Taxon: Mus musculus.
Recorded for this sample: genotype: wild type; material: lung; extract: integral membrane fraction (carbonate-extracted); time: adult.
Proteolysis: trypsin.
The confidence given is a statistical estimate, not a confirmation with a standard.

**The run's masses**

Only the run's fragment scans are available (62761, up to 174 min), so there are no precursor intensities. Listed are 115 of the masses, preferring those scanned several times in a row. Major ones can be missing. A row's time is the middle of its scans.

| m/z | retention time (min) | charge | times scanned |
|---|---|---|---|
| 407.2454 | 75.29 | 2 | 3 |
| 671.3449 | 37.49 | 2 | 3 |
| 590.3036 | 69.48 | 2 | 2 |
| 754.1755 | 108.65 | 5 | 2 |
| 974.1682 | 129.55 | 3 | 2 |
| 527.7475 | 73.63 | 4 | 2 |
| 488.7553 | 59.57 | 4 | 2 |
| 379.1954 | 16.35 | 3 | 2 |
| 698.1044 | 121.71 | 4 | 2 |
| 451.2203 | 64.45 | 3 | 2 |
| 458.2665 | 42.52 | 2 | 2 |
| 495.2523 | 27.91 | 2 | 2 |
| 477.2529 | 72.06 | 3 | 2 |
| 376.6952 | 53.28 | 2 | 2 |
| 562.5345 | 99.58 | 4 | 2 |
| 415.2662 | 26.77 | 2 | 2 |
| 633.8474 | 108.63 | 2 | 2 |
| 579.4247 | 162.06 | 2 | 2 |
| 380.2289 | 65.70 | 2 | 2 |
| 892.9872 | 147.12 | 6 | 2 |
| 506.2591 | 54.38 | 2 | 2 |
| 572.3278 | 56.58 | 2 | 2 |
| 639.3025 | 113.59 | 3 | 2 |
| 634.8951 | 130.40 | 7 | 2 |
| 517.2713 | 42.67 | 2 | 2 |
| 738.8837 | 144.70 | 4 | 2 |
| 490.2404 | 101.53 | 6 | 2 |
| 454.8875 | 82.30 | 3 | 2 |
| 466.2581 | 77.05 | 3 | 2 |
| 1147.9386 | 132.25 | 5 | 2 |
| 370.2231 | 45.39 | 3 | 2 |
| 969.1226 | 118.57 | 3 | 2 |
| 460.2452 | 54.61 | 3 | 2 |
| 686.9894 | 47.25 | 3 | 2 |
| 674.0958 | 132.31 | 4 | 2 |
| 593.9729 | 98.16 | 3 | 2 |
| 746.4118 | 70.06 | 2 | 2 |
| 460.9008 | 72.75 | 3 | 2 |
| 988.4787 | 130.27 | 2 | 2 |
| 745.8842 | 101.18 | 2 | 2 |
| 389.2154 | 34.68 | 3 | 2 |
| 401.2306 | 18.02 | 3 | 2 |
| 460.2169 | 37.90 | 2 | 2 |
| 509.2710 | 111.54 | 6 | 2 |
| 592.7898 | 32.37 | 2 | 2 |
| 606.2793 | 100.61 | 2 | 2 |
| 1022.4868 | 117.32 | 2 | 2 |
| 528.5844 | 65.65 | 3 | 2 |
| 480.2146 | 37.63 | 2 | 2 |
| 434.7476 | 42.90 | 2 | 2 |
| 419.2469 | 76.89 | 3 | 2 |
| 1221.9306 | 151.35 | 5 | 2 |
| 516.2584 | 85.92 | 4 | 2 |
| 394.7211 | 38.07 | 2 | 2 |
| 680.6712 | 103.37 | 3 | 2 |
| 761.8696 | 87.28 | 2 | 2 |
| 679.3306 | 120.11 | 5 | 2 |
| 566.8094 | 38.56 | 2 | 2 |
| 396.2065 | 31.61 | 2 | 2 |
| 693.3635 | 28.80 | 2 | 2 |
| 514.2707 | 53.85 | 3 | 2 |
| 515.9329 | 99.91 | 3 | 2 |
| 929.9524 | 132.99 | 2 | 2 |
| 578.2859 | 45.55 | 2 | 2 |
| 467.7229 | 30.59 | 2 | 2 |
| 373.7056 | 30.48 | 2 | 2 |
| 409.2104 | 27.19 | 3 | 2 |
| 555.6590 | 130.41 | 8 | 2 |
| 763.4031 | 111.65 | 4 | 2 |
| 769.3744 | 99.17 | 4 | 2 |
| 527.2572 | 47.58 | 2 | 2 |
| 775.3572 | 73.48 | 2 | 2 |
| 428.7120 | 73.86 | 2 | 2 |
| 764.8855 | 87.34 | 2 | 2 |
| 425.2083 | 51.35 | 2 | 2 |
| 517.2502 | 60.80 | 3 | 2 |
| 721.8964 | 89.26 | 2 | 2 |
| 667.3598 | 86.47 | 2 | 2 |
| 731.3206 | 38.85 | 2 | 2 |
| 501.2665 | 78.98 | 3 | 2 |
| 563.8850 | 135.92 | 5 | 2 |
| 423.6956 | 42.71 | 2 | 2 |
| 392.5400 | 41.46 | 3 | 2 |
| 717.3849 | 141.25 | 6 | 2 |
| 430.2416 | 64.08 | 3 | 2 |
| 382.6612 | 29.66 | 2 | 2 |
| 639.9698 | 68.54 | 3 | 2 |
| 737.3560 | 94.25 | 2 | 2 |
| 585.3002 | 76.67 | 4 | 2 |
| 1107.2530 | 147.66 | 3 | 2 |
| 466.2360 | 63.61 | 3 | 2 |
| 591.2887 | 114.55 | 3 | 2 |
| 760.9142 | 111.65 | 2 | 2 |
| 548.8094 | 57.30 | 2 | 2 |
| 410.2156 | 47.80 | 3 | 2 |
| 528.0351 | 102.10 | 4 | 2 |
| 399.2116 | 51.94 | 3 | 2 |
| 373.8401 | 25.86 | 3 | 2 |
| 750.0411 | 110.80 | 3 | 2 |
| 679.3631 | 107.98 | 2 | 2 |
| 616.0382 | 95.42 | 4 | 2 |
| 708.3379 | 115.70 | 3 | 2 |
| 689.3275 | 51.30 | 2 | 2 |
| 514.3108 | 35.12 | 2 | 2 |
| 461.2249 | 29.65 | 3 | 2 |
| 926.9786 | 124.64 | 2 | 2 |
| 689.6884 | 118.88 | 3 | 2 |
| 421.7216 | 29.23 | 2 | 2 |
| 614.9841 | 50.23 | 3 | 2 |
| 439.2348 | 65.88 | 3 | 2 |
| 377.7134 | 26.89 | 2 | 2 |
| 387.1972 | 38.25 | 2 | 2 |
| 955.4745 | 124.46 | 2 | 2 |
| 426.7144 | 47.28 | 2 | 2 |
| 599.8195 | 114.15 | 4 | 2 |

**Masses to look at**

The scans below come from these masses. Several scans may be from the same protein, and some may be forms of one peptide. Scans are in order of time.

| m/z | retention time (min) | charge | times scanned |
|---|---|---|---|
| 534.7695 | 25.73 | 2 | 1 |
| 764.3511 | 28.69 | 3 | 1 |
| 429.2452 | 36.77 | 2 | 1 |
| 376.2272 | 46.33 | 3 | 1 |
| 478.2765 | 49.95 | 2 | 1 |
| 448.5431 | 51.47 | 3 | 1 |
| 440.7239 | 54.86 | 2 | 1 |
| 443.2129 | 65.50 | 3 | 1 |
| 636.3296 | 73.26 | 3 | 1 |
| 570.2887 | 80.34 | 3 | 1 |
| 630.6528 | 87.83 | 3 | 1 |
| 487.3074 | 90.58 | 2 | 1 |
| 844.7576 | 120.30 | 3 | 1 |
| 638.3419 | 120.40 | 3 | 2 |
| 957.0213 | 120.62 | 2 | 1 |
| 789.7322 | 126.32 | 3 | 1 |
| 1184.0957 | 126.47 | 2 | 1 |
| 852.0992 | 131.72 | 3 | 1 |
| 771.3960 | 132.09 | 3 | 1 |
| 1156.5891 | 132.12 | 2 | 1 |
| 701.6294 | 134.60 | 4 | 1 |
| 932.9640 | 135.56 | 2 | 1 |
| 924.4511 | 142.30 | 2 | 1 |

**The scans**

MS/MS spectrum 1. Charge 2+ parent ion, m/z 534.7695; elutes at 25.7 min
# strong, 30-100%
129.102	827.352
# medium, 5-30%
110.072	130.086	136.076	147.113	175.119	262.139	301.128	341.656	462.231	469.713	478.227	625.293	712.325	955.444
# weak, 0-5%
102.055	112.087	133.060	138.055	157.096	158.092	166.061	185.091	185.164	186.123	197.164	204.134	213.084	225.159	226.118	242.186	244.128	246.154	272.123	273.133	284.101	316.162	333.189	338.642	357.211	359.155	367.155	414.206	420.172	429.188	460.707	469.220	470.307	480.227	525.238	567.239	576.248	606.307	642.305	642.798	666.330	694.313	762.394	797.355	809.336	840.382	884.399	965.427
Best candidate: IKDSYESAR
Match confidence: 99%
Source protein: Laminin subunit alpha-3 (Lama3, Q61789)
Annotated peaks: imm E at 102.055 | imm R-NH3 at 112.087 | imm Y at 136.076 | y1-NH3 at 158.092 | y1 at 175.119 | b2-NH3 at 225.159 | b2 at 242.186 | KD internal at 244.128 | y2 at 246.154 | y3-NH3 at 316.162 | y3 at 333.189 | b3 at 357.211 | y4 at 462.231 | y8-H2O++ at 469.220 | y8-NH3++ at 469.713 | y8++ at 478.227 | y5 at 625.293 | y6-H2O at 694.313 | y6 at 712.325 | y7-H2O at 809.336 | y7 at 827.352 | y8 at 955.444

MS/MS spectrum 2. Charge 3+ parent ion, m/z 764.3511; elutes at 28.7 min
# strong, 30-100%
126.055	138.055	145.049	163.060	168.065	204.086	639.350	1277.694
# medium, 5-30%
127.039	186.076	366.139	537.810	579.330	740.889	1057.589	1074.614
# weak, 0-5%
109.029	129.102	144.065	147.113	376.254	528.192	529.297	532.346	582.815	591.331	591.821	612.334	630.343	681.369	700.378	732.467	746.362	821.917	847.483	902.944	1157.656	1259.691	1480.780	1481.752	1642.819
Best candidate: LN[Glycan:HexNAc2Hex5]DTVGVTKK
Match confidence: 90%
Source protein: Laminin subunit alpha-3 (Lama3, Q61789)
Annotated peaks: y1-H2O at 129.102 | HexNAc fragment oxonium at 138.055 | HexNAc fragment oxonium at 144.065 | y1 at 147.113 | HexNAc-2H2O oxonium at 168.065 | HexNAc-H2O oxonium at 186.076 | HexNAc oxonium at 204.086 | HexHexNAc oxonium at 366.139 | y3 at 376.254 | Hex2HexNAc oxonium at 528.192 | y5 at 532.346 | Y0++ at 537.810 | Y1++ at 639.350 | b7-H2O at 681.369 | y7 at 732.467 | Y2++ at 740.889 | Y3++ at 821.917 | y8 at 847.483 | Y4++ at 902.944 | Y0 at 1074.614 | Y1 at 1277.694 | Y2 at 1480.780 | Y3 at 1642.819

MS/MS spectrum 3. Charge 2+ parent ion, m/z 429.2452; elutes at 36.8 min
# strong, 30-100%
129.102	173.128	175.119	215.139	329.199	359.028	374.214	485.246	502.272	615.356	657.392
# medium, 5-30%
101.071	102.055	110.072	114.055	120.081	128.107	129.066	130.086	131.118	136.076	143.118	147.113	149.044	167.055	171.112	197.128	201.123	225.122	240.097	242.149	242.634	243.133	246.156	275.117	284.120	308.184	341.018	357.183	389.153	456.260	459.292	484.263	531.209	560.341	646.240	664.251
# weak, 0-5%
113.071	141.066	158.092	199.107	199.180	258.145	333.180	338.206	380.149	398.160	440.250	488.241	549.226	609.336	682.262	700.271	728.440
Best candidate: ELIQQAR
Match confidence: 99%
Source protein: Laminin subunit alpha-3 (Lama3, Q61789)
Annotated peaks: imm Q at 101.071 | a1 at 102.055 | y1-NH3 at 158.092 | y1 at 175.119 | a2 at 215.139 | b2-H2O at 225.122 | IQ internal at 242.149 | b2 at 243.133 | y2 at 246.156 | y5++ at 308.184 | b3-H2O at 338.206 | y3 at 374.214 | y4-H2O at 484.263 | y4-NH3 at 485.246 | y4 at 502.272 | y5 at 615.356 | y6 at 728.440

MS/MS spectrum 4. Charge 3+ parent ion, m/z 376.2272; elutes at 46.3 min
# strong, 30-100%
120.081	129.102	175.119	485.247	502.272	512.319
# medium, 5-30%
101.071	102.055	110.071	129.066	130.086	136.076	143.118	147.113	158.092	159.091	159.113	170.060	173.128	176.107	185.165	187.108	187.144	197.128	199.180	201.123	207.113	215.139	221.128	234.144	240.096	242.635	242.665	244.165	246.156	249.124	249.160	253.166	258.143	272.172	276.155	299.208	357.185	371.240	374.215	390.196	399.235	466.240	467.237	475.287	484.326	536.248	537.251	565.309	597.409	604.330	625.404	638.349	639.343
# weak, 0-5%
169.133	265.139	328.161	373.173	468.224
Against scan 3, this peptide measures about 269.18 Da heavier. Recurring here: scan 3's y1, y2, y3 and y4. Shifted by that mass: that scan's b2 to 512.319 (b4 here).
Best candidate: IRELIQQAR
Match confidence: 99%
Source protein: Laminin subunit alpha-3 (Lama3, Q61789)
Annotated peaks: imm Q at 101.071 | imm E at 102.055 | y1-NH3 at 158.092 | y1 at 175.119 | y2 at 246.156 | b2-NH3 at 253.166 | QQA internal at 328.161 | y3-NH3 at 357.185 | a3 at 371.240 | y3 at 374.215 | b3 at 399.235 | a4 at 484.326 | y4-NH3 at 485.247 | y4 at 502.272 | b4 at 512.319 | a5 at 597.409 | b5 at 625.404

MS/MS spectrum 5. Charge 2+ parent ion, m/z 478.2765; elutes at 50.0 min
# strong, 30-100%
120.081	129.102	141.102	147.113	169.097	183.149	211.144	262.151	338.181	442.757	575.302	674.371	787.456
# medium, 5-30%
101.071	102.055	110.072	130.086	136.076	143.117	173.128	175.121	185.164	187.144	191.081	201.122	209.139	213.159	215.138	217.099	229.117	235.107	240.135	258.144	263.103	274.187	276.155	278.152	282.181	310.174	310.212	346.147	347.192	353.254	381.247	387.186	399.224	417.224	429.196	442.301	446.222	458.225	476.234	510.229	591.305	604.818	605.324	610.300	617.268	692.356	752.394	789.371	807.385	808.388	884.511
Best candidate: APLVVEAEK
Match confidence: 99%
Source protein: Laminin subunit alpha-3 (Lama3, Q61789)
Annotated peaks: imm E at 102.055 | y1-H2O at 129.102 | y1-NH3 at 130.086 | a2 at 141.102 | y1 at 147.113 | b2 at 169.097 | PL-CO internal at 183.149 | LV-CO internal at 185.164 | VE-CO internal at 201.122 | PL internal at 211.144 | LV internal at 213.159 | VE internal at 229.117 | y2-H2O at 258.144 | y2 at 276.155 | b3 at 282.181 | PLV internal at 310.212 | y3 at 347.192 | a4 at 353.254 | b4 at 381.247 | VVEA internal at 399.224 | VEAE internal at 429.196 | y8++ at 442.757 | y4-H2O at 458.225 | y4 at 476.234 | y5 at 575.302 | y6 at 674.371 | y7 at 787.456 | y8 at 884.511

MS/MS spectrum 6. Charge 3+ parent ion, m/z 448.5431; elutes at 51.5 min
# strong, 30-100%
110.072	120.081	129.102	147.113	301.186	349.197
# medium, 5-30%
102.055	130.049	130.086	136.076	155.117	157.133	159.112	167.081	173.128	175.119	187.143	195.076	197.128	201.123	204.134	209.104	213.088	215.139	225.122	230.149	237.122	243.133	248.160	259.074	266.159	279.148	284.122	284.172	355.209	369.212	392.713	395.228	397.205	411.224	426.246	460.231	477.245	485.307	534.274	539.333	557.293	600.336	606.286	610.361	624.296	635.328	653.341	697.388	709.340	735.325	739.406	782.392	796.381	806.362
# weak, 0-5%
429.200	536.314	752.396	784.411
Best candidate: EM[Oxidation]DSLKNDFTK
Match confidence: 99%
Source protein: Laminin subunit alpha-3 (Lama3, Q61789)
Annotated peaks: a1 at 102.055 | imm F at 120.081 | y1-H2O at 129.102 | y1-NH3 at 130.086 | y1 at 147.113 | b2-CH4SO at 213.088 | y2-H2O at 230.149 | y2 at 248.160 | b2-H2O at 259.074 | y3 at 395.228 | y9++ at 534.274 | y5-H2O at 606.286 | y5 at 624.296 | y6 at 752.396
Another precursor seems to contribute: KSNFEEALAAHK (3+, m/z 448.90): y2 at 284.172 | y3 at 355.209 | y4 at 426.246 | b4 at 477.245 | y5 at 539.333 | y6 at 610.361 | b6 at 735.325 | y7 at 739.406 | b7 at 806.362

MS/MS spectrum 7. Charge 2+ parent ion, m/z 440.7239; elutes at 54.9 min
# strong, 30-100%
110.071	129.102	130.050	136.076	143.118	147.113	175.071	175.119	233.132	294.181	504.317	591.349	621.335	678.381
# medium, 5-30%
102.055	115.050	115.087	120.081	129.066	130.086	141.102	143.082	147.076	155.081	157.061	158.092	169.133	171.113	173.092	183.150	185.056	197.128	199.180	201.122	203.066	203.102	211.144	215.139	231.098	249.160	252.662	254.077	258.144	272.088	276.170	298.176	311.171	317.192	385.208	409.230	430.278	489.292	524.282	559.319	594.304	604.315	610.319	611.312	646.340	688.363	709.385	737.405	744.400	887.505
Best candidate: DSSSPIFK
Match confidence: 99%
Source protein: Laminin subunit alpha-3 (Lama3, Q61789)
Annotated peaks: imm F at 120.081 | y1-H2O at 129.102 | y1-NH3 at 130.086 | y1 at 147.113 | a2 at 175.071 | b2-H2O at 185.056 | b2 at 203.066 | y4++ at 252.662 | b3-H2O at 272.088 | y2-H2O at 276.170 | y2 at 294.181 | SPI internal at 298.176 | SSPI internal at 385.208 | y4 at 504.317 | y5 at 591.349 | y6 at 678.381
Another precursor seems to contribute: LIDNDHYAKEEIAAR (4+, m/z 440.23): y1 at 175.119 | y3 at 317.192 | y4 at 430.278 | y5 at 559.319 | y6 at 688.363

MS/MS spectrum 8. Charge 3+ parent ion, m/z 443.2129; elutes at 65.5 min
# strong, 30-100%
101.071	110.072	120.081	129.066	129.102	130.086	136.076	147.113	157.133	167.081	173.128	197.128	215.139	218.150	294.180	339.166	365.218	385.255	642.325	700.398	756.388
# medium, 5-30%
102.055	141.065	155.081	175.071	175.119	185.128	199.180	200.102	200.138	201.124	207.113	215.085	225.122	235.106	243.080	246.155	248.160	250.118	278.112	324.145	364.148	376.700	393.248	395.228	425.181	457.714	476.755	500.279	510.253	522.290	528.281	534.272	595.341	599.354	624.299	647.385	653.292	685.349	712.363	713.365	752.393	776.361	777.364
Compared with scan 6, the neutral mass is about 15.99 Da lighter. Recurring here: scan 6's y1, y2, y3, y5, y6 and y9++.
Best candidate: EMDSLKNDFTK
Match confidence: 99%
Source protein: Laminin subunit alpha-3 (Lama3, Q61789)
Annotated peaks: a1 at 102.055 | imm F at 120.081 | y1-H2O at 129.102 | y1-NH3 at 130.086 | y1 at 147.113 | b2-H2O at 243.080 | y2 at 248.160 | y6++ at 376.700 | y3 at 395.228 | y8++ at 476.755 | y4 at 510.253 | y9++ at 534.272 | y5 at 624.299 | y6 at 752.393
Another precursor seems to contribute: AITVDPIR (2+, m/z 442.76): y1 at 175.119 | b2 at 185.128 | y3 at 385.255 | y4 at 500.279 | y5 at 599.354 | y6 at 700.398

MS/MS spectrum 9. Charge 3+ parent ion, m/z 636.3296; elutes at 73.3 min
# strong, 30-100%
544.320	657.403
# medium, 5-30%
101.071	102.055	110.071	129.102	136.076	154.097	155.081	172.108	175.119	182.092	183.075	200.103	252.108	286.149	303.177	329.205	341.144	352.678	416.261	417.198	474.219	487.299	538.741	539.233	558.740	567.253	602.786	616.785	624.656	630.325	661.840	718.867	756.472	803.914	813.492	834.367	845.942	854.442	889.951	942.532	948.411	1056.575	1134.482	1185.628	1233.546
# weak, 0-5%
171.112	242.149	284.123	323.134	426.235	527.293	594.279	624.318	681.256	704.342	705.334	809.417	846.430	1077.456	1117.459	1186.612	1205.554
Best candidate: QATGINHENEGVLGAIQR
Match confidence: 99%
Source protein: Laminin subunit alpha-3 (Lama3, Q61789)
Annotated peaks: a1 at 101.071 | imm E at 102.055 | imm H at 110.071 | GI internal at 171.112 | a2 at 172.108 | y1 at 175.119 | b2-H2O at 182.092 | b2-NH3 at 183.075 | b2 at 200.103 | IQ internal at 242.149 | NH internal at 252.108 | b3-NH3 at 284.123 | y2-NH3 at 286.149 | y2 at 303.177 | y6++ at 329.205 | b4-NH3 at 341.144 | b7-H2O++ at 352.678 | y3 at 416.261 | b8-H2O++ at 417.198 | b9-H2O++ at 474.219 | y4 at 487.299 | y5-NH3 at 527.293 | b10-H2O++ at 538.741 | b10-NH3++ at 539.233 | y5 at 544.320 | b11-H2O++ at 567.253 | b12-H2O++ at 616.785 | precursor-H2O+++ at 630.325 | y6 at 657.403 | y12++ at 661.840 | b7-H2O at 704.342 | b7-NH3 at 705.334 | y13++ at 718.867 | y7 at 756.472 | y15++ at 803.914 | y8 at 813.492 | b8-NH3 at 834.367 | y16++ at 854.442 | y17++ at 889.951 | y9 at 942.532 | b9-NH3 at 948.411 | y10 at 1056.575 | b10-NH3 at 1077.456 | b11-NH3 at 1134.482 | y11 at 1185.628 | b12-NH3 at 1233.546

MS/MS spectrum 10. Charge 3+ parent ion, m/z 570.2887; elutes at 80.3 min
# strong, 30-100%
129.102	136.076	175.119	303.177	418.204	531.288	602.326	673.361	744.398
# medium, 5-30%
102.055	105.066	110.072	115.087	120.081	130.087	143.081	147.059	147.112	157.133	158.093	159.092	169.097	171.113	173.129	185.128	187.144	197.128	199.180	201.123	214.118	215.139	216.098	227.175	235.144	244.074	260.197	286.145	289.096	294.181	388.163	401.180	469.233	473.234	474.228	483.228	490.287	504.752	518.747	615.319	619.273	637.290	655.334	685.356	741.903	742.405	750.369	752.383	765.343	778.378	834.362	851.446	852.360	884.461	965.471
Best candidate: SQKEYESLAAALN[Deamidated]GAR
Match confidence: 99%
Source protein: Laminin subunit alpha-3 (Lama3, Q61789)
Annotated peaks: imm E at 102.055 | AA-CO internal at 115.087 | imm Y at 136.076 | AA internal at 143.081 | LA-CO internal at 157.133 | y1-NH3 at 158.093 | SL-CO internal at 173.129 | y1 at 175.119 | LA internal at 185.128 | SL internal at 201.123 | AAA internal at 214.118 | b2 at 216.098 | y3 at 303.177 | y4-NH3 at 401.180 | y4 at 418.204 | b4 at 473.234 | b8-H2O++ at 474.228 | b8++ at 483.228 | b9++ at 518.747 | y5 at 531.288 | y6 at 602.326 | b5-NH3 at 619.273 | y7 at 673.361 | y8 at 744.398 | b6 at 765.343 | b7-H2O at 834.362

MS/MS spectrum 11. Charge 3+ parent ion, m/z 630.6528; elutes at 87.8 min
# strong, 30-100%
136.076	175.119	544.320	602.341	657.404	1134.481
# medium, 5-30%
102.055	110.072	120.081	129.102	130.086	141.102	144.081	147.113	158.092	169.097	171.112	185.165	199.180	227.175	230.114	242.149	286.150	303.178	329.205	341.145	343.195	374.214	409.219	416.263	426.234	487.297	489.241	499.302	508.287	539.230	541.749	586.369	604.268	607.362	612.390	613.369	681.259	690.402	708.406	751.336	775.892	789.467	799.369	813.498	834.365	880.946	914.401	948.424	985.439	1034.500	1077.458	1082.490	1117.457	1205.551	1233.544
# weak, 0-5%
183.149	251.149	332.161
Compared with scan 9, this peptide measures about 17.03 Da lighter. Recurring here: scan 9's y1, y2, y3, y4, y5, y6, y6++ and y8.
Best candidate: [Gln->pyro-Glu]-QATGINHENEGVLGAIQR
Match confidence: 99%
Source protein: Laminin subunit alpha-3 (Lama3, Q61789)
Annotated peaks: imm E at 102.055 | imm H at 110.072 | y1-NH3 at 158.092 | GI internal at 171.112 | y1 at 175.119 | ATG internal at 230.114 | IQ internal at 242.149 | y2-NH3 at 286.150 | y2 at 303.178 | y6++ at 329.205 | b4 at 341.145 | ATGI internal at 343.195 | y3 at 416.263 | y4 at 487.297 | b10++ at 539.230 | y5 at 544.320 | y6 at 657.404 | y8 at 813.498 | b8 at 834.365 | y17-H2O++ at 880.946 | b9 at 948.424 | b10 at 1077.458 | b11-NH3 at 1117.457 | b11 at 1134.481 | a12 at 1205.551 | b12 at 1233.544

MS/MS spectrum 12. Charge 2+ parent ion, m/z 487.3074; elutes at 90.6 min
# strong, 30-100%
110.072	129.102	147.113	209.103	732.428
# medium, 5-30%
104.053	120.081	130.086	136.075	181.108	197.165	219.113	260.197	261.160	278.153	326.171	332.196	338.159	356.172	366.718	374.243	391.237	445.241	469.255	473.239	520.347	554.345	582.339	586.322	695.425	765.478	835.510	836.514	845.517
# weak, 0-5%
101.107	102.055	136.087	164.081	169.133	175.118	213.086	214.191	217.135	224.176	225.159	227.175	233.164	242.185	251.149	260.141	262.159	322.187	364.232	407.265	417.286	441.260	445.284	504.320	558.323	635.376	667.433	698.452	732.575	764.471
Best candidate: KLPDLFIK
Match confidence: 99%
Source protein: Laminin subunit alpha-3 (Lama3, Q61789)
Annotated peaks: a1 at 101.107 | imm F at 120.081 | y1-H2O at 129.102 | y1-NH3 at 130.086 | y1 at 147.113 | a2 at 214.191 | b2-H2O at 224.176 | b2-NH3 at 225.159 | b2 at 242.185 | y2 at 260.197 | LPD internal at 326.171 | y6++ at 366.718 | LFI internal at 374.243 | y3 at 407.265 | PDLF internal at 473.239 | y4 at 520.347 | PDLFI internal at 586.322 | y5 at 635.376 | y6 at 732.428 | y7 at 845.517
Another precursor seems to contribute: HAFLILMK (2+, m/z 486.79): b2 at 209.103 | y2 at 278.153 | b3 at 356.172 | y3 at 391.237 | b4 at 469.255 | y4 at 504.320 | b5 at 582.339 | b6 at 695.425 | y6 at 764.471 | y7 at 835.510

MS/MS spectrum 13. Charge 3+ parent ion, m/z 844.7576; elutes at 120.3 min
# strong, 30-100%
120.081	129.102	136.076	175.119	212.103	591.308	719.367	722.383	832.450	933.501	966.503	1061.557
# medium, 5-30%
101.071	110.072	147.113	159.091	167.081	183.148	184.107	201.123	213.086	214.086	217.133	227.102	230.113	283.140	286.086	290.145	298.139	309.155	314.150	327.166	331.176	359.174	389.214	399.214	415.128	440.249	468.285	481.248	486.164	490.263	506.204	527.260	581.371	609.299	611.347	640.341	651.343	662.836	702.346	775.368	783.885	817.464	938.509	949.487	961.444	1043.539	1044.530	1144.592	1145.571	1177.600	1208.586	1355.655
Best candidate: IPTQPNAPFPNFM[Oxidation]QTIQTTVDR
Match confidence: 99%
Source protein: Laminin subunit alpha-3 (Lama3, Q61789)
Annotated peaks: imm Q at 101.071 | imm F at 120.081 | y1 at 175.119 | a2 at 183.148 | PN-CO internal at 184.107 | TV internal at 201.123 | PN internal at 212.103 | TQ internal at 230.113 | PNA internal at 283.140 | y2 at 290.145 | PTQ-H2O internal at 309.155 | PTQ internal at 327.166 | FPN internal at 359.174 | y3 at 389.214 | b4 at 440.249 | y4 at 490.263 | PNFM[Oxidation] internal at 506.204 | PNAPF internal at 527.260 | y5 at 591.308 | PTQPNA internal at 609.299 | b6 at 651.343 | y6-NH3 at 702.346 | y6 at 719.367 | b7 at 722.383 | y13-NH3++ at 775.368 | y13++ at 783.885 | y7 at 832.450 | y8 at 933.501 | a9 at 938.509 | b9 at 966.503 | y9-H2O at 1043.539 | y9-NH3 at 1044.530 | y9 at 1061.557 | y10-CH4SO at 1144.592 | b11 at 1177.600 | y10 at 1208.586 | y11 at 1355.655

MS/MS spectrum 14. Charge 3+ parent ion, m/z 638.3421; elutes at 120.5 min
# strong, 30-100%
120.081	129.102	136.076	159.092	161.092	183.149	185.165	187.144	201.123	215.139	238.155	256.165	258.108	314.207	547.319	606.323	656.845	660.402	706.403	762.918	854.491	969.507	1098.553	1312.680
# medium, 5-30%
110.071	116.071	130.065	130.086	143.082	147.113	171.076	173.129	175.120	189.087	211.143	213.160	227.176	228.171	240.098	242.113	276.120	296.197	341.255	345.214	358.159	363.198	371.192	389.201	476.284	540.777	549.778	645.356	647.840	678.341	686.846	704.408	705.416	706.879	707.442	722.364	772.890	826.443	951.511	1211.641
Best candidate: TSSLLVTLEDGHIALSTR
Match confidence: 90%
Source protein: Laminin subunit alpha-3 (Lama3, Q61789)
Annotated peaks: imm H at 110.071 | a2 at 161.092 | b2-H2O at 171.076 | SL-CO internal at 173.129 | y1 at 175.120 | LV-CO internal at 185.165 | TL-CO internal at 187.144 | b2 at 189.087 | SL internal at 201.123 | LV internal at 213.160 | TL internal at 215.139 | LL internal at 227.176 | b3-H2O at 258.108 | b3 at 276.120 | SLL-H2O internal at 296.197 | SLL internal at 314.207 | LED internal at 358.159 | y3 at 363.198 | b4-H2O at 371.192 | b4 at 389.201 | y4 at 476.284 | y10-H2O++ at 540.777 | y5 at 547.319 | y10++ at 549.778 | y11++ at 606.323 | y12-H2O++ at 647.840 | y12++ at 656.845 | y6 at 660.402 | y14++ at 762.918 | y8 at 854.491 | y9-H2O at 951.511 | y9 at 969.507 | y10 at 1098.553 | y11 at 1211.641 | y12 at 1312.680

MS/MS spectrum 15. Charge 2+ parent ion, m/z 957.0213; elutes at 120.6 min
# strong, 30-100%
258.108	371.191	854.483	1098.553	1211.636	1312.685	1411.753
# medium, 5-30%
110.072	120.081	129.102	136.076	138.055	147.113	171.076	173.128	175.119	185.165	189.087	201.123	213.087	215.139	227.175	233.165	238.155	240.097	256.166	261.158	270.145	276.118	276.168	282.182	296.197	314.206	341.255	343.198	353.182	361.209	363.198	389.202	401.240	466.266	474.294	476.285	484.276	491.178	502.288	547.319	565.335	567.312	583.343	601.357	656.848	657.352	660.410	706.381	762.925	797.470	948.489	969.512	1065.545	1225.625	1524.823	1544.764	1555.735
Same neutral mass as scan 14, in a different charge state and at about the same time. The peaks in common include scan 14's y6, y8, y9, y10, y11, y12, y12++ and y14++.
Best candidate: TSSLLVTLEDGHIALSTR
Match confidence: 99%
Source protein: Laminin subunit alpha-3 (Lama3, Q61789)
Annotated peaks: imm H at 110.072 | b2-H2O at 171.076 | SL-CO internal at 173.128 | y1 at 175.119 | b2 at 189.087 | SL internal at 201.123 | TL internal at 215.139 | LL internal at 227.175 | b3-H2O at 258.108 | b3 at 276.118 | y2 at 276.168 | SLL-H2O internal at 296.197 | SLL internal at 314.206 | a4 at 361.209 | y3 at 363.198 | b4-H2O at 371.191 | b4 at 389.202 | SSLL internal at 401.240 | a5 at 474.294 | y4 at 476.285 | b5-H2O at 484.276 | b5 at 502.288 | y5 at 547.319 | b6-H2O at 583.343 | b6 at 601.357 | y12++ at 656.848 | y12++ iso1 at 657.352 | y6 at 660.410 | y13++ at 706.381 | y14++ at 762.925 | y7 at 797.470 | y8 at 854.483 | y9 at 969.512 | y10 at 1098.553 | y11 at 1211.636 | y12 at 1312.685 | y13 at 1411.753 | y14 at 1524.823

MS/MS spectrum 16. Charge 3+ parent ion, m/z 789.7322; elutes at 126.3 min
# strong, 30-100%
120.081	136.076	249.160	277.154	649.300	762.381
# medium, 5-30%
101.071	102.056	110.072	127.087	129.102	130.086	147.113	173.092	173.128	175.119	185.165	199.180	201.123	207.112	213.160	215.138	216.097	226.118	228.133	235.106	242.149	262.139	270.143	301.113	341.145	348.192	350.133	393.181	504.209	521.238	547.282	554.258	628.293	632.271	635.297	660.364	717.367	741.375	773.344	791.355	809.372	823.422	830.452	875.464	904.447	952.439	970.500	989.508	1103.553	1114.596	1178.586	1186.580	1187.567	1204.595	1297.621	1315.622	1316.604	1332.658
Best candidate: YLATADSSLLQTNNLLQQMDK
Match confidence: 99%
Source protein: Laminin subunit alpha-3 (Lama3, Q61789)
Annotated peaks: imm Q at 101.071 | y1-H2O at 129.102 | y1-NH3 at 130.086 | imm Y at 136.076 | y1 at 147.113 | AT internal at 173.092 | SL-CO internal at 173.128 | SL internal at 201.123 | TN internal at 216.097 | NL internal at 228.133 | LQ internal at 242.149 | a2 at 249.160 | y2 at 262.139 | b2 at 277.154 | b3 at 348.192 | y3 at 393.181 | y4-NH3 at 504.209 | y4 at 521.238 | y5-NH3 at 632.271 | b6 at 635.297 | y5 at 649.300 | y6 at 762.381 | b8-H2O at 791.355 | b8 at 809.372 | y7 at 875.464 | b9-H2O at 904.447 | y8 at 989.508 | y9 at 1103.553 | y10-H2O at 1186.580 | y10-NH3 at 1187.567 | y10 at 1204.595 | y11-NH3 at 1315.622 | y11 at 1332.658

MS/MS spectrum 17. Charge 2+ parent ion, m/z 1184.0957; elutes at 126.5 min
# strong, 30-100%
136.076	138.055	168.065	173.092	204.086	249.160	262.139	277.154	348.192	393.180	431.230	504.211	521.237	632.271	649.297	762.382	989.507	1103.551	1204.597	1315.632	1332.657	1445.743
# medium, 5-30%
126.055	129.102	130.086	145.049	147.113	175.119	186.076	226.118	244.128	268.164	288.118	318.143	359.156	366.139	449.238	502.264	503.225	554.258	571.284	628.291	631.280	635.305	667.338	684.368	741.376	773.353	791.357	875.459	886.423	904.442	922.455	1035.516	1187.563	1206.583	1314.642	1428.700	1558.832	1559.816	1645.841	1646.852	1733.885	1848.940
Same neutral mass as scan 16, in a different charge state and at about the same time. The peaks in common include that scan's y4, y5, y6, y7, y8, y9, y10 and y11.
Best candidate: YLATADSSLLQTNNLLQQMDK
Match confidence: 99%
Source protein: Laminin subunit alpha-3 (Lama3, Q61789)
Annotated peaks: y1-H2O at 129.102 | y1-NH3 at 130.086 | imm Y at 136.076 | y1 at 147.113 | AT internal at 173.092 | y2-H2O at 244.128 | a2 at 249.160 | y2 at 262.139 | b2 at 277.154 | TAD internal at 288.118 | b3 at 348.192 | ATAD internal at 359.156 | y3 at 393.180 | b4-H2O at 431.230 | b4 at 449.238 | b5-H2O at 502.264 | y4-H2O at 503.225 | y4-NH3 at 504.211 | y4 at 521.237 | y5-H2O at 631.280 | y5-NH3 at 632.271 | b6 at 635.305 | y5 at 649.297 | y6 at 762.382 | b8-H2O at 791.357 | y7 at 875.459 | b9-H2O at 904.442 | b9 at 922.455 | y8 at 989.507 | y9 at 1103.551 | y10-NH3 at 1187.563 | y10 at 1204.597 | y11-H2O at 1314.642 | y11-NH3 at 1315.632 | y11 at 1332.657 | y12 at 1445.743 | y13 at 1558.832

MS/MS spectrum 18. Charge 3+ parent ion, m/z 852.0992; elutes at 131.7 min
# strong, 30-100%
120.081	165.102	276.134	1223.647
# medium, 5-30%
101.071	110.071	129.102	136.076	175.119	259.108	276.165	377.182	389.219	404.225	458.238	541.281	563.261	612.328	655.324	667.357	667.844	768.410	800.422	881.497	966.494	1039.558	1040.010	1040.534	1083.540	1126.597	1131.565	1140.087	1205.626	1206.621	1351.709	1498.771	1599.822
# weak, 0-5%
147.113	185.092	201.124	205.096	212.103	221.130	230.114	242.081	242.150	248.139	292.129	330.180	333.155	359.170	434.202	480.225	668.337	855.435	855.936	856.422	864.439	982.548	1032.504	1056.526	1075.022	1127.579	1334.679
Best candidate: FQLSFGFQTFQPSGTLLNHQTR
Match confidence: 99%
Source protein: Laminin subunit alpha-3 (Lama3, Q61789)
Annotated peaks: imm Q at 101.071 | imm H at 110.071 | imm F at 120.081 | y1 at 175.119 | PS internal at 185.092 | LS internal at 201.124 | FG internal at 205.096 | QT-H2O internal at 212.103 | QT internal at 230.114 | QL internal at 242.150 | a2 at 248.139 | b2-NH3 at 259.108 | b2 at 276.134 | y2 at 276.165 | SFG internal at 292.129 | GFQ internal at 333.155 | FQT-H2O internal at 359.170 | FQT internal at 377.182 | b3 at 389.219 | y3 at 404.225 | GFQT internal at 434.202 | b4-H2O at 458.238 | FGFQ internal at 480.225 | y4 at 541.281 | y11++ at 612.328 | y5 at 655.324 | y12-H2O++ at 667.357 | y12-NH3++ at 667.844 | y6 at 768.410 | y14++ at 800.422 | y15-H2O++ at 855.435 | y15-NH3++ at 855.936 | y15++ at 864.439 | y7 at 881.497 | y17++ at 966.494 | y8 at 982.548 | y9 at 1039.558 | y18++ at 1040.010 | b9 at 1056.526 | y19-NH3++ at 1075.022 | y19++ at 1083.540 | y10 at 1126.597 | b20-NH3++ at 1131.565 | b20++ at 1140.087 | y11-H2O at 1205.626 | y11-NH3 at 1206.621 | y11 at 1223.647 | y12-NH3 at 1334.679 | y12 at 1351.709 | y13 at 1498.771 | y14 at 1599.822

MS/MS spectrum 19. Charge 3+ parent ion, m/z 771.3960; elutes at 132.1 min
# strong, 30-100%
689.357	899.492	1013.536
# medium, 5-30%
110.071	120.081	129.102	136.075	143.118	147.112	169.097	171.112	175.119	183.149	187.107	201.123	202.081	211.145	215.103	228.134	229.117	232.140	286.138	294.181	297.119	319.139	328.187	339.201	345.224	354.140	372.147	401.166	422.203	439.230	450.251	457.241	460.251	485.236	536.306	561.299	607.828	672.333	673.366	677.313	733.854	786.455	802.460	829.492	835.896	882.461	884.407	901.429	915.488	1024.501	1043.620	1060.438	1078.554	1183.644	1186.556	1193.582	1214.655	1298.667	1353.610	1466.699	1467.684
Best candidate: EANGITSEVLDGLNPIQTDLGR
Match confidence: 99%
Source protein: Laminin subunit alpha-3 (Lama3, Q61789)
Annotated peaks: GI-CO internal at 143.118 | GI internal at 171.112 | y1 at 175.119 | PI-CO internal at 183.149 | EV-CO internal at 201.123 | PI internal at 211.145 | LN internal at 228.134 | EV internal at 229.117 | y2 at 232.140 | LDG internal at 286.138 | b3-H2O at 297.119 | PIQ internal at 339.201 | y3 at 345.224 | b4-H2O at 354.140 | b4 at 372.147 | y8++ at 450.251 | a5 at 457.241 | y4 at 460.251 | b5 at 485.236 | y5 at 561.299 | y6-NH3 at 672.333 | y6 at 689.357 | y8-NH3 at 882.461 | b9-NH3 at 884.407 | y8 at 899.492 | b9 at 901.429 | y9 at 1013.536 | y11 at 1183.644 | b12 at 1186.556 | y12 at 1298.667
Another precursor seems to contribute: VDLNSNGFIC[Carbamidomethyl]DYELHELFK (3+, m/z 771.70): y1 at 147.112 | b2 at 215.103 | y2 at 294.181 | b3 at 328.187 | y4 at 536.306 | y5 at 673.366 | y6 at 786.455 | y7 at 915.488 | y8 at 1078.554 | y9 at 1193.582 | y10 at 1353.610 | y11 at 1466.699

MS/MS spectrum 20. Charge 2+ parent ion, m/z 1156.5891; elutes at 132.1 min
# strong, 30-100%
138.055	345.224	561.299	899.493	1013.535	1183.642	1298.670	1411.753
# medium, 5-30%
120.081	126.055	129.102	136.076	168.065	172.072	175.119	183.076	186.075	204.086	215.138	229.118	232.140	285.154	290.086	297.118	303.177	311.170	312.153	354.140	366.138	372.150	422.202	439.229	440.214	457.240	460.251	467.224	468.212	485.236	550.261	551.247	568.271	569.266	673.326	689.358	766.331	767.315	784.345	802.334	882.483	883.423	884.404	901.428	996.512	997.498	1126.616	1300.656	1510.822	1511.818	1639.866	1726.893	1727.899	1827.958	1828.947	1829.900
The same neutral mass as scan 19, in a different charge state and at about the same time. The peaks in common include that scan's y3, y4, y5, y6, y8, y9, y11 and y12.
Best candidate: EANGITSEVLDGLNPIQTDLGR
Match confidence: 99%
Source protein: Laminin subunit alpha-3 (Lama3, Q61789)
Annotated peaks: NG internal at 172.072 | y1 at 175.119 | b2-H2O at 183.076 | IT internal at 215.138 | EV internal at 229.118 | y2 at 232.140 | NGI internal at 285.154 | b3-H2O at 297.118 | y3 at 345.224 | b4-H2O at 354.140 | b4 at 372.150 | a5 at 457.240 | y4 at 460.251 | b5-H2O at 467.224 | b5-NH3 at 468.212 | b5 at 485.236 | y5 at 561.299 | b6-H2O at 568.271 | y6 at 689.358 | b8-H2O at 784.345 | b9-H2O at 883.423 | b9-NH3 at 884.404 | y8 at 899.493 | b9 at 901.428 | y9 at 1013.535 | y10 at 1126.616 | y11 at 1183.642 | y12 at 1298.670 | y13 at 1411.753 | y14 at 1510.822 | y14 iso1 at 1511.818 | y15 at 1639.866 | y16 at 1726.893 | y16 iso1 at 1727.899 | y17 at 1827.958 | y17 iso1 at 1828.947

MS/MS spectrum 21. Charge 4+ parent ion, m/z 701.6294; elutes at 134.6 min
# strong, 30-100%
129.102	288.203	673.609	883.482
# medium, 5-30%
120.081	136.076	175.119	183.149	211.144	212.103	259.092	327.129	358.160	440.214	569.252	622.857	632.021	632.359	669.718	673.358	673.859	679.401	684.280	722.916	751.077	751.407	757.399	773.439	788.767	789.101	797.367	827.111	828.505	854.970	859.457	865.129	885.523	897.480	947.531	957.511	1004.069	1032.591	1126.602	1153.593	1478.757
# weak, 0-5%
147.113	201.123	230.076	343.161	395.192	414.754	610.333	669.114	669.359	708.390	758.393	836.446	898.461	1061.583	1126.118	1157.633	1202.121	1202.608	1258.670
Best candidate: LPNDLEDLKGYTSLSLFLQRPDLR
Match confidence: 99%
Source protein: Laminin subunit alpha-3 (Lama3, Q61789)
Annotated peaks: imm F at 120.081 | imm Y at 136.076 | y1 at 175.119 | a2 at 183.149 | SL internal at 201.123 | b2 at 211.144 | PN internal at 212.103 | ND internal at 230.076 | y2 at 288.203 | PND internal at 327.129 | NDL internal at 343.161 | DLE internal at 358.160 | b4 at 440.214 | PNDLE internal at 569.252 | y10++ at 622.857 | y16+++ at 632.021 | y16+++ iso1 at 632.359 | y17+++ at 669.718 | y23++++ at 673.358 | y23++++ iso1 at 673.609 | y23++++ iso2 at 673.859 | y11++ at 679.401 | PNDLED internal at 684.280 | y12++ at 722.916 | y19+++ at 751.077 | y19+++ iso1 at 751.407 | y13++ at 773.439 | y20+++ at 788.767 | y20+++ iso1 at 789.101 | b7 at 797.367 | y21+++ at 827.111 | y14++ at 854.970 | y22+++ at 865.129 | y15++ at 883.482 | y23+++ at 897.480 | y16++ at 947.531 | y17++ at 1004.069 | y18++ at 1061.583 | y19++ at 1126.118

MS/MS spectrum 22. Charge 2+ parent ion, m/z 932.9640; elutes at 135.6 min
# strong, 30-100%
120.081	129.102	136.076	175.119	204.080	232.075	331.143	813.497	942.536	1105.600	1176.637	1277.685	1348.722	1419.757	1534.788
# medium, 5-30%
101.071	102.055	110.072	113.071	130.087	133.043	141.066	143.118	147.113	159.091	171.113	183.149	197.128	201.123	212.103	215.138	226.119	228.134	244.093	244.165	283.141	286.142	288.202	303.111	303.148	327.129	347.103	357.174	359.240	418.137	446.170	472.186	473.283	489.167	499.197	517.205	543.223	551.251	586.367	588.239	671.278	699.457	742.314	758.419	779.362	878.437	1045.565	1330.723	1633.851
Best candidate: C[Carbamidomethyl]AVDAATAYENILNAIR
Match confidence: 99%
Source protein: Laminin subunit alpha-3 (Lama3, Q61789)
Annotated peaks: imm E at 102.055 | a1 at 133.043 | imm Y at 136.076 | AV-CO internal at 143.118 | AV internal at 171.113 | y1 at 175.119 | a2 at 204.080 | NI internal at 228.134 | b2 at 232.075 | EN internal at 244.093 | AVD internal at 286.142 | y2 at 288.202 | a3 at 303.148 | b3 at 331.143 | ENI internal at 357.174 | y3 at 359.240 | b4 at 446.170 | y4 at 473.283 | b5-H2O at 499.197 | b5 at 517.205 | y5 at 586.367 | b6 at 588.239 | b7-H2O at 671.278 | y6 at 699.457 | b8-H2O at 742.314 | y7 at 813.497 | y8 at 942.536 | y9 at 1105.600 | y10 at 1176.637 | y11 at 1277.685 | y12 at 1348.722 | y13 at 1419.757 | y14 at 1534.788 | y15 at 1633.851

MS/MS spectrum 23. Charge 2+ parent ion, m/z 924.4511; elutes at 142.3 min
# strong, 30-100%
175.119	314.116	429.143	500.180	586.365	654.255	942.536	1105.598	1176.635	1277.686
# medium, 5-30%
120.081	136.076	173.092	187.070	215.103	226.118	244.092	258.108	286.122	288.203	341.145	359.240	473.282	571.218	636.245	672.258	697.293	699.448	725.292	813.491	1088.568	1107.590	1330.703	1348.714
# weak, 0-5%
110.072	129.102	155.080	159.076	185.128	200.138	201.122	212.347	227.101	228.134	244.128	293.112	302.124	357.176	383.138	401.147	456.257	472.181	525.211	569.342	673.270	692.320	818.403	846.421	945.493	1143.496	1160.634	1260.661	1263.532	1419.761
Against scan 22, the neutral mass is about 17.03 Da lighter. The peaks in common include that scan's y6, y7, y8, y9, y10, y11, y12 and y13. Shifted by that mass: that scan's b3 to 314.116, b4 to 429.143, b5 to 500.180, b6 to 571.218.
Best candidate: C[Pyro-carbamidomethyl]AVDAATAYENILNAIR
Match confidence: 70%
Source protein: Laminin subunit alpha-3 (Lama3, Q61789), if the peptide is right
Annotated peaks: imm Y at 136.076 | AT-H2O internal at 155.080 | DA-CO internal at 159.076 | AT internal at 173.092 | y1 at 175.119 | AI internal at 185.128 | DA internal at 187.070 | NI-CO internal at 200.138 | VD internal at 215.103 | AAT-H2O internal at 226.118 | NI internal at 228.134 | EN internal at 244.092 | AAT internal at 244.128 | DAA internal at 258.108 | a3 at 286.122 | y2 at 288.203 | YE internal at 293.112 | b3 at 314.116 | ENI internal at 357.176 | y3 at 359.240 | a4 at 401.147 | b4 at 429.143 | y4-NH3 at 456.257 | y4 at 473.282 | b5 at 500.180 | y5-NH3 at 569.342 | b6 at 571.218 | y5 at 586.365 | b7-H2O at 654.255 | b7 at 672.258 | y6 at 699.448 | b8-H2O at 725.292 | y7 at 813.491 | y8 at 942.536 | y9-NH3 at 1088.568 | y9 at 1105.598 | y10 at 1176.635 | y11-NH3 at 1260.661 | y11 at 1277.686 | y12-H2O at 1330.703 | y12 at 1348.714 | y13 at 1419.761

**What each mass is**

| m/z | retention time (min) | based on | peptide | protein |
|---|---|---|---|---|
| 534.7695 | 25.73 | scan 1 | IKDSYESAR | Lama3 |
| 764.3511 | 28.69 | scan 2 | LN[Glycan:HexNAc2Hex5]DTVGVTKK | Lama3 |
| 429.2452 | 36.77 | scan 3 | ELIQQAR | Lama3 |
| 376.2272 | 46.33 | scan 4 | IRELIQQAR | Lama3 |
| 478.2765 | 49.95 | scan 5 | APLVVEAEK | Lama3 |
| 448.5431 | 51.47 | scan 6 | EM[Oxidation]DSLKNDFTK | Lama3 |
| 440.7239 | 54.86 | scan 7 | DSSSPIFK | Lama3 |
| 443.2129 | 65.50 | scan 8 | EMDSLKNDFTK | Lama3 |
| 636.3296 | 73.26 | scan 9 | QATGINHENEGVLGAIQR | Lama3 |
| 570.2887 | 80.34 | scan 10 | SQKEYESLAAALN[Deamidated]GAR | Lama3 |
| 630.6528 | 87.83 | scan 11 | [Gln->pyro-Glu]-QATGINHENEGVLGAIQR | Lama3 |
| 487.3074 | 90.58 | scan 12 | KLPDLFIK | Lama3 |
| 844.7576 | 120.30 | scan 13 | IPTQPNAPFPNFM[Oxidation]QTIQTTVDR | Lama3 |
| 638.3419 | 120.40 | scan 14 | TSSLLVTLEDGHIALSTR | Lama3 |
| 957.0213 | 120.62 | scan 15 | TSSLLVTLEDGHIALSTR | Lama3 |
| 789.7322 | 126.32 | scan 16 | YLATADSSLLQTNNLLQQMDK | Lama3 |
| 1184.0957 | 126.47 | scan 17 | YLATADSSLLQTNNLLQQMDK | Lama3 |
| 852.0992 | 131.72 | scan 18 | FQLSFGFQTFQPSGTLLNHQTR | Lama3 |
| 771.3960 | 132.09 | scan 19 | EANGITSEVLDGLNPIQTDLGR | Lama3 |
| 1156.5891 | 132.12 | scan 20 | EANGITSEVLDGLNPIQTDLGR | Lama3 |
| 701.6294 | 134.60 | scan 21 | LPNDLEDLKGYTSLSLFLQRPDLR | Lama3 |
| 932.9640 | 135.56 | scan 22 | C[Carbamidomethyl]AVDAATAYENILNAIR | Lama3 |
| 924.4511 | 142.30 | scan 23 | C[Pyro-carbamidomethyl]AVDAATAYENILNAIR (uncertain) | Lama3, if the peptide is right |

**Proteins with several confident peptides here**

- Scans 1, 2, 3, 4, 5, 6, 7, 8, 9, 10, 11, 12, 13, 14, 15, 16, 17, 18, 19, 20, 21 and 22: 17 peptides of Laminin subunit alpha-3 (Lama3, Q61789). These scans cover residues 2048-2065, 2069-2116, 2133-2141, 2168-2184, 2290-2320, 2341-2348, 2369-2377, 2399-2422, 2607-2628, 2746-2755 and 2787-2834 of its 3330 residues. Scan 23 may belong here too.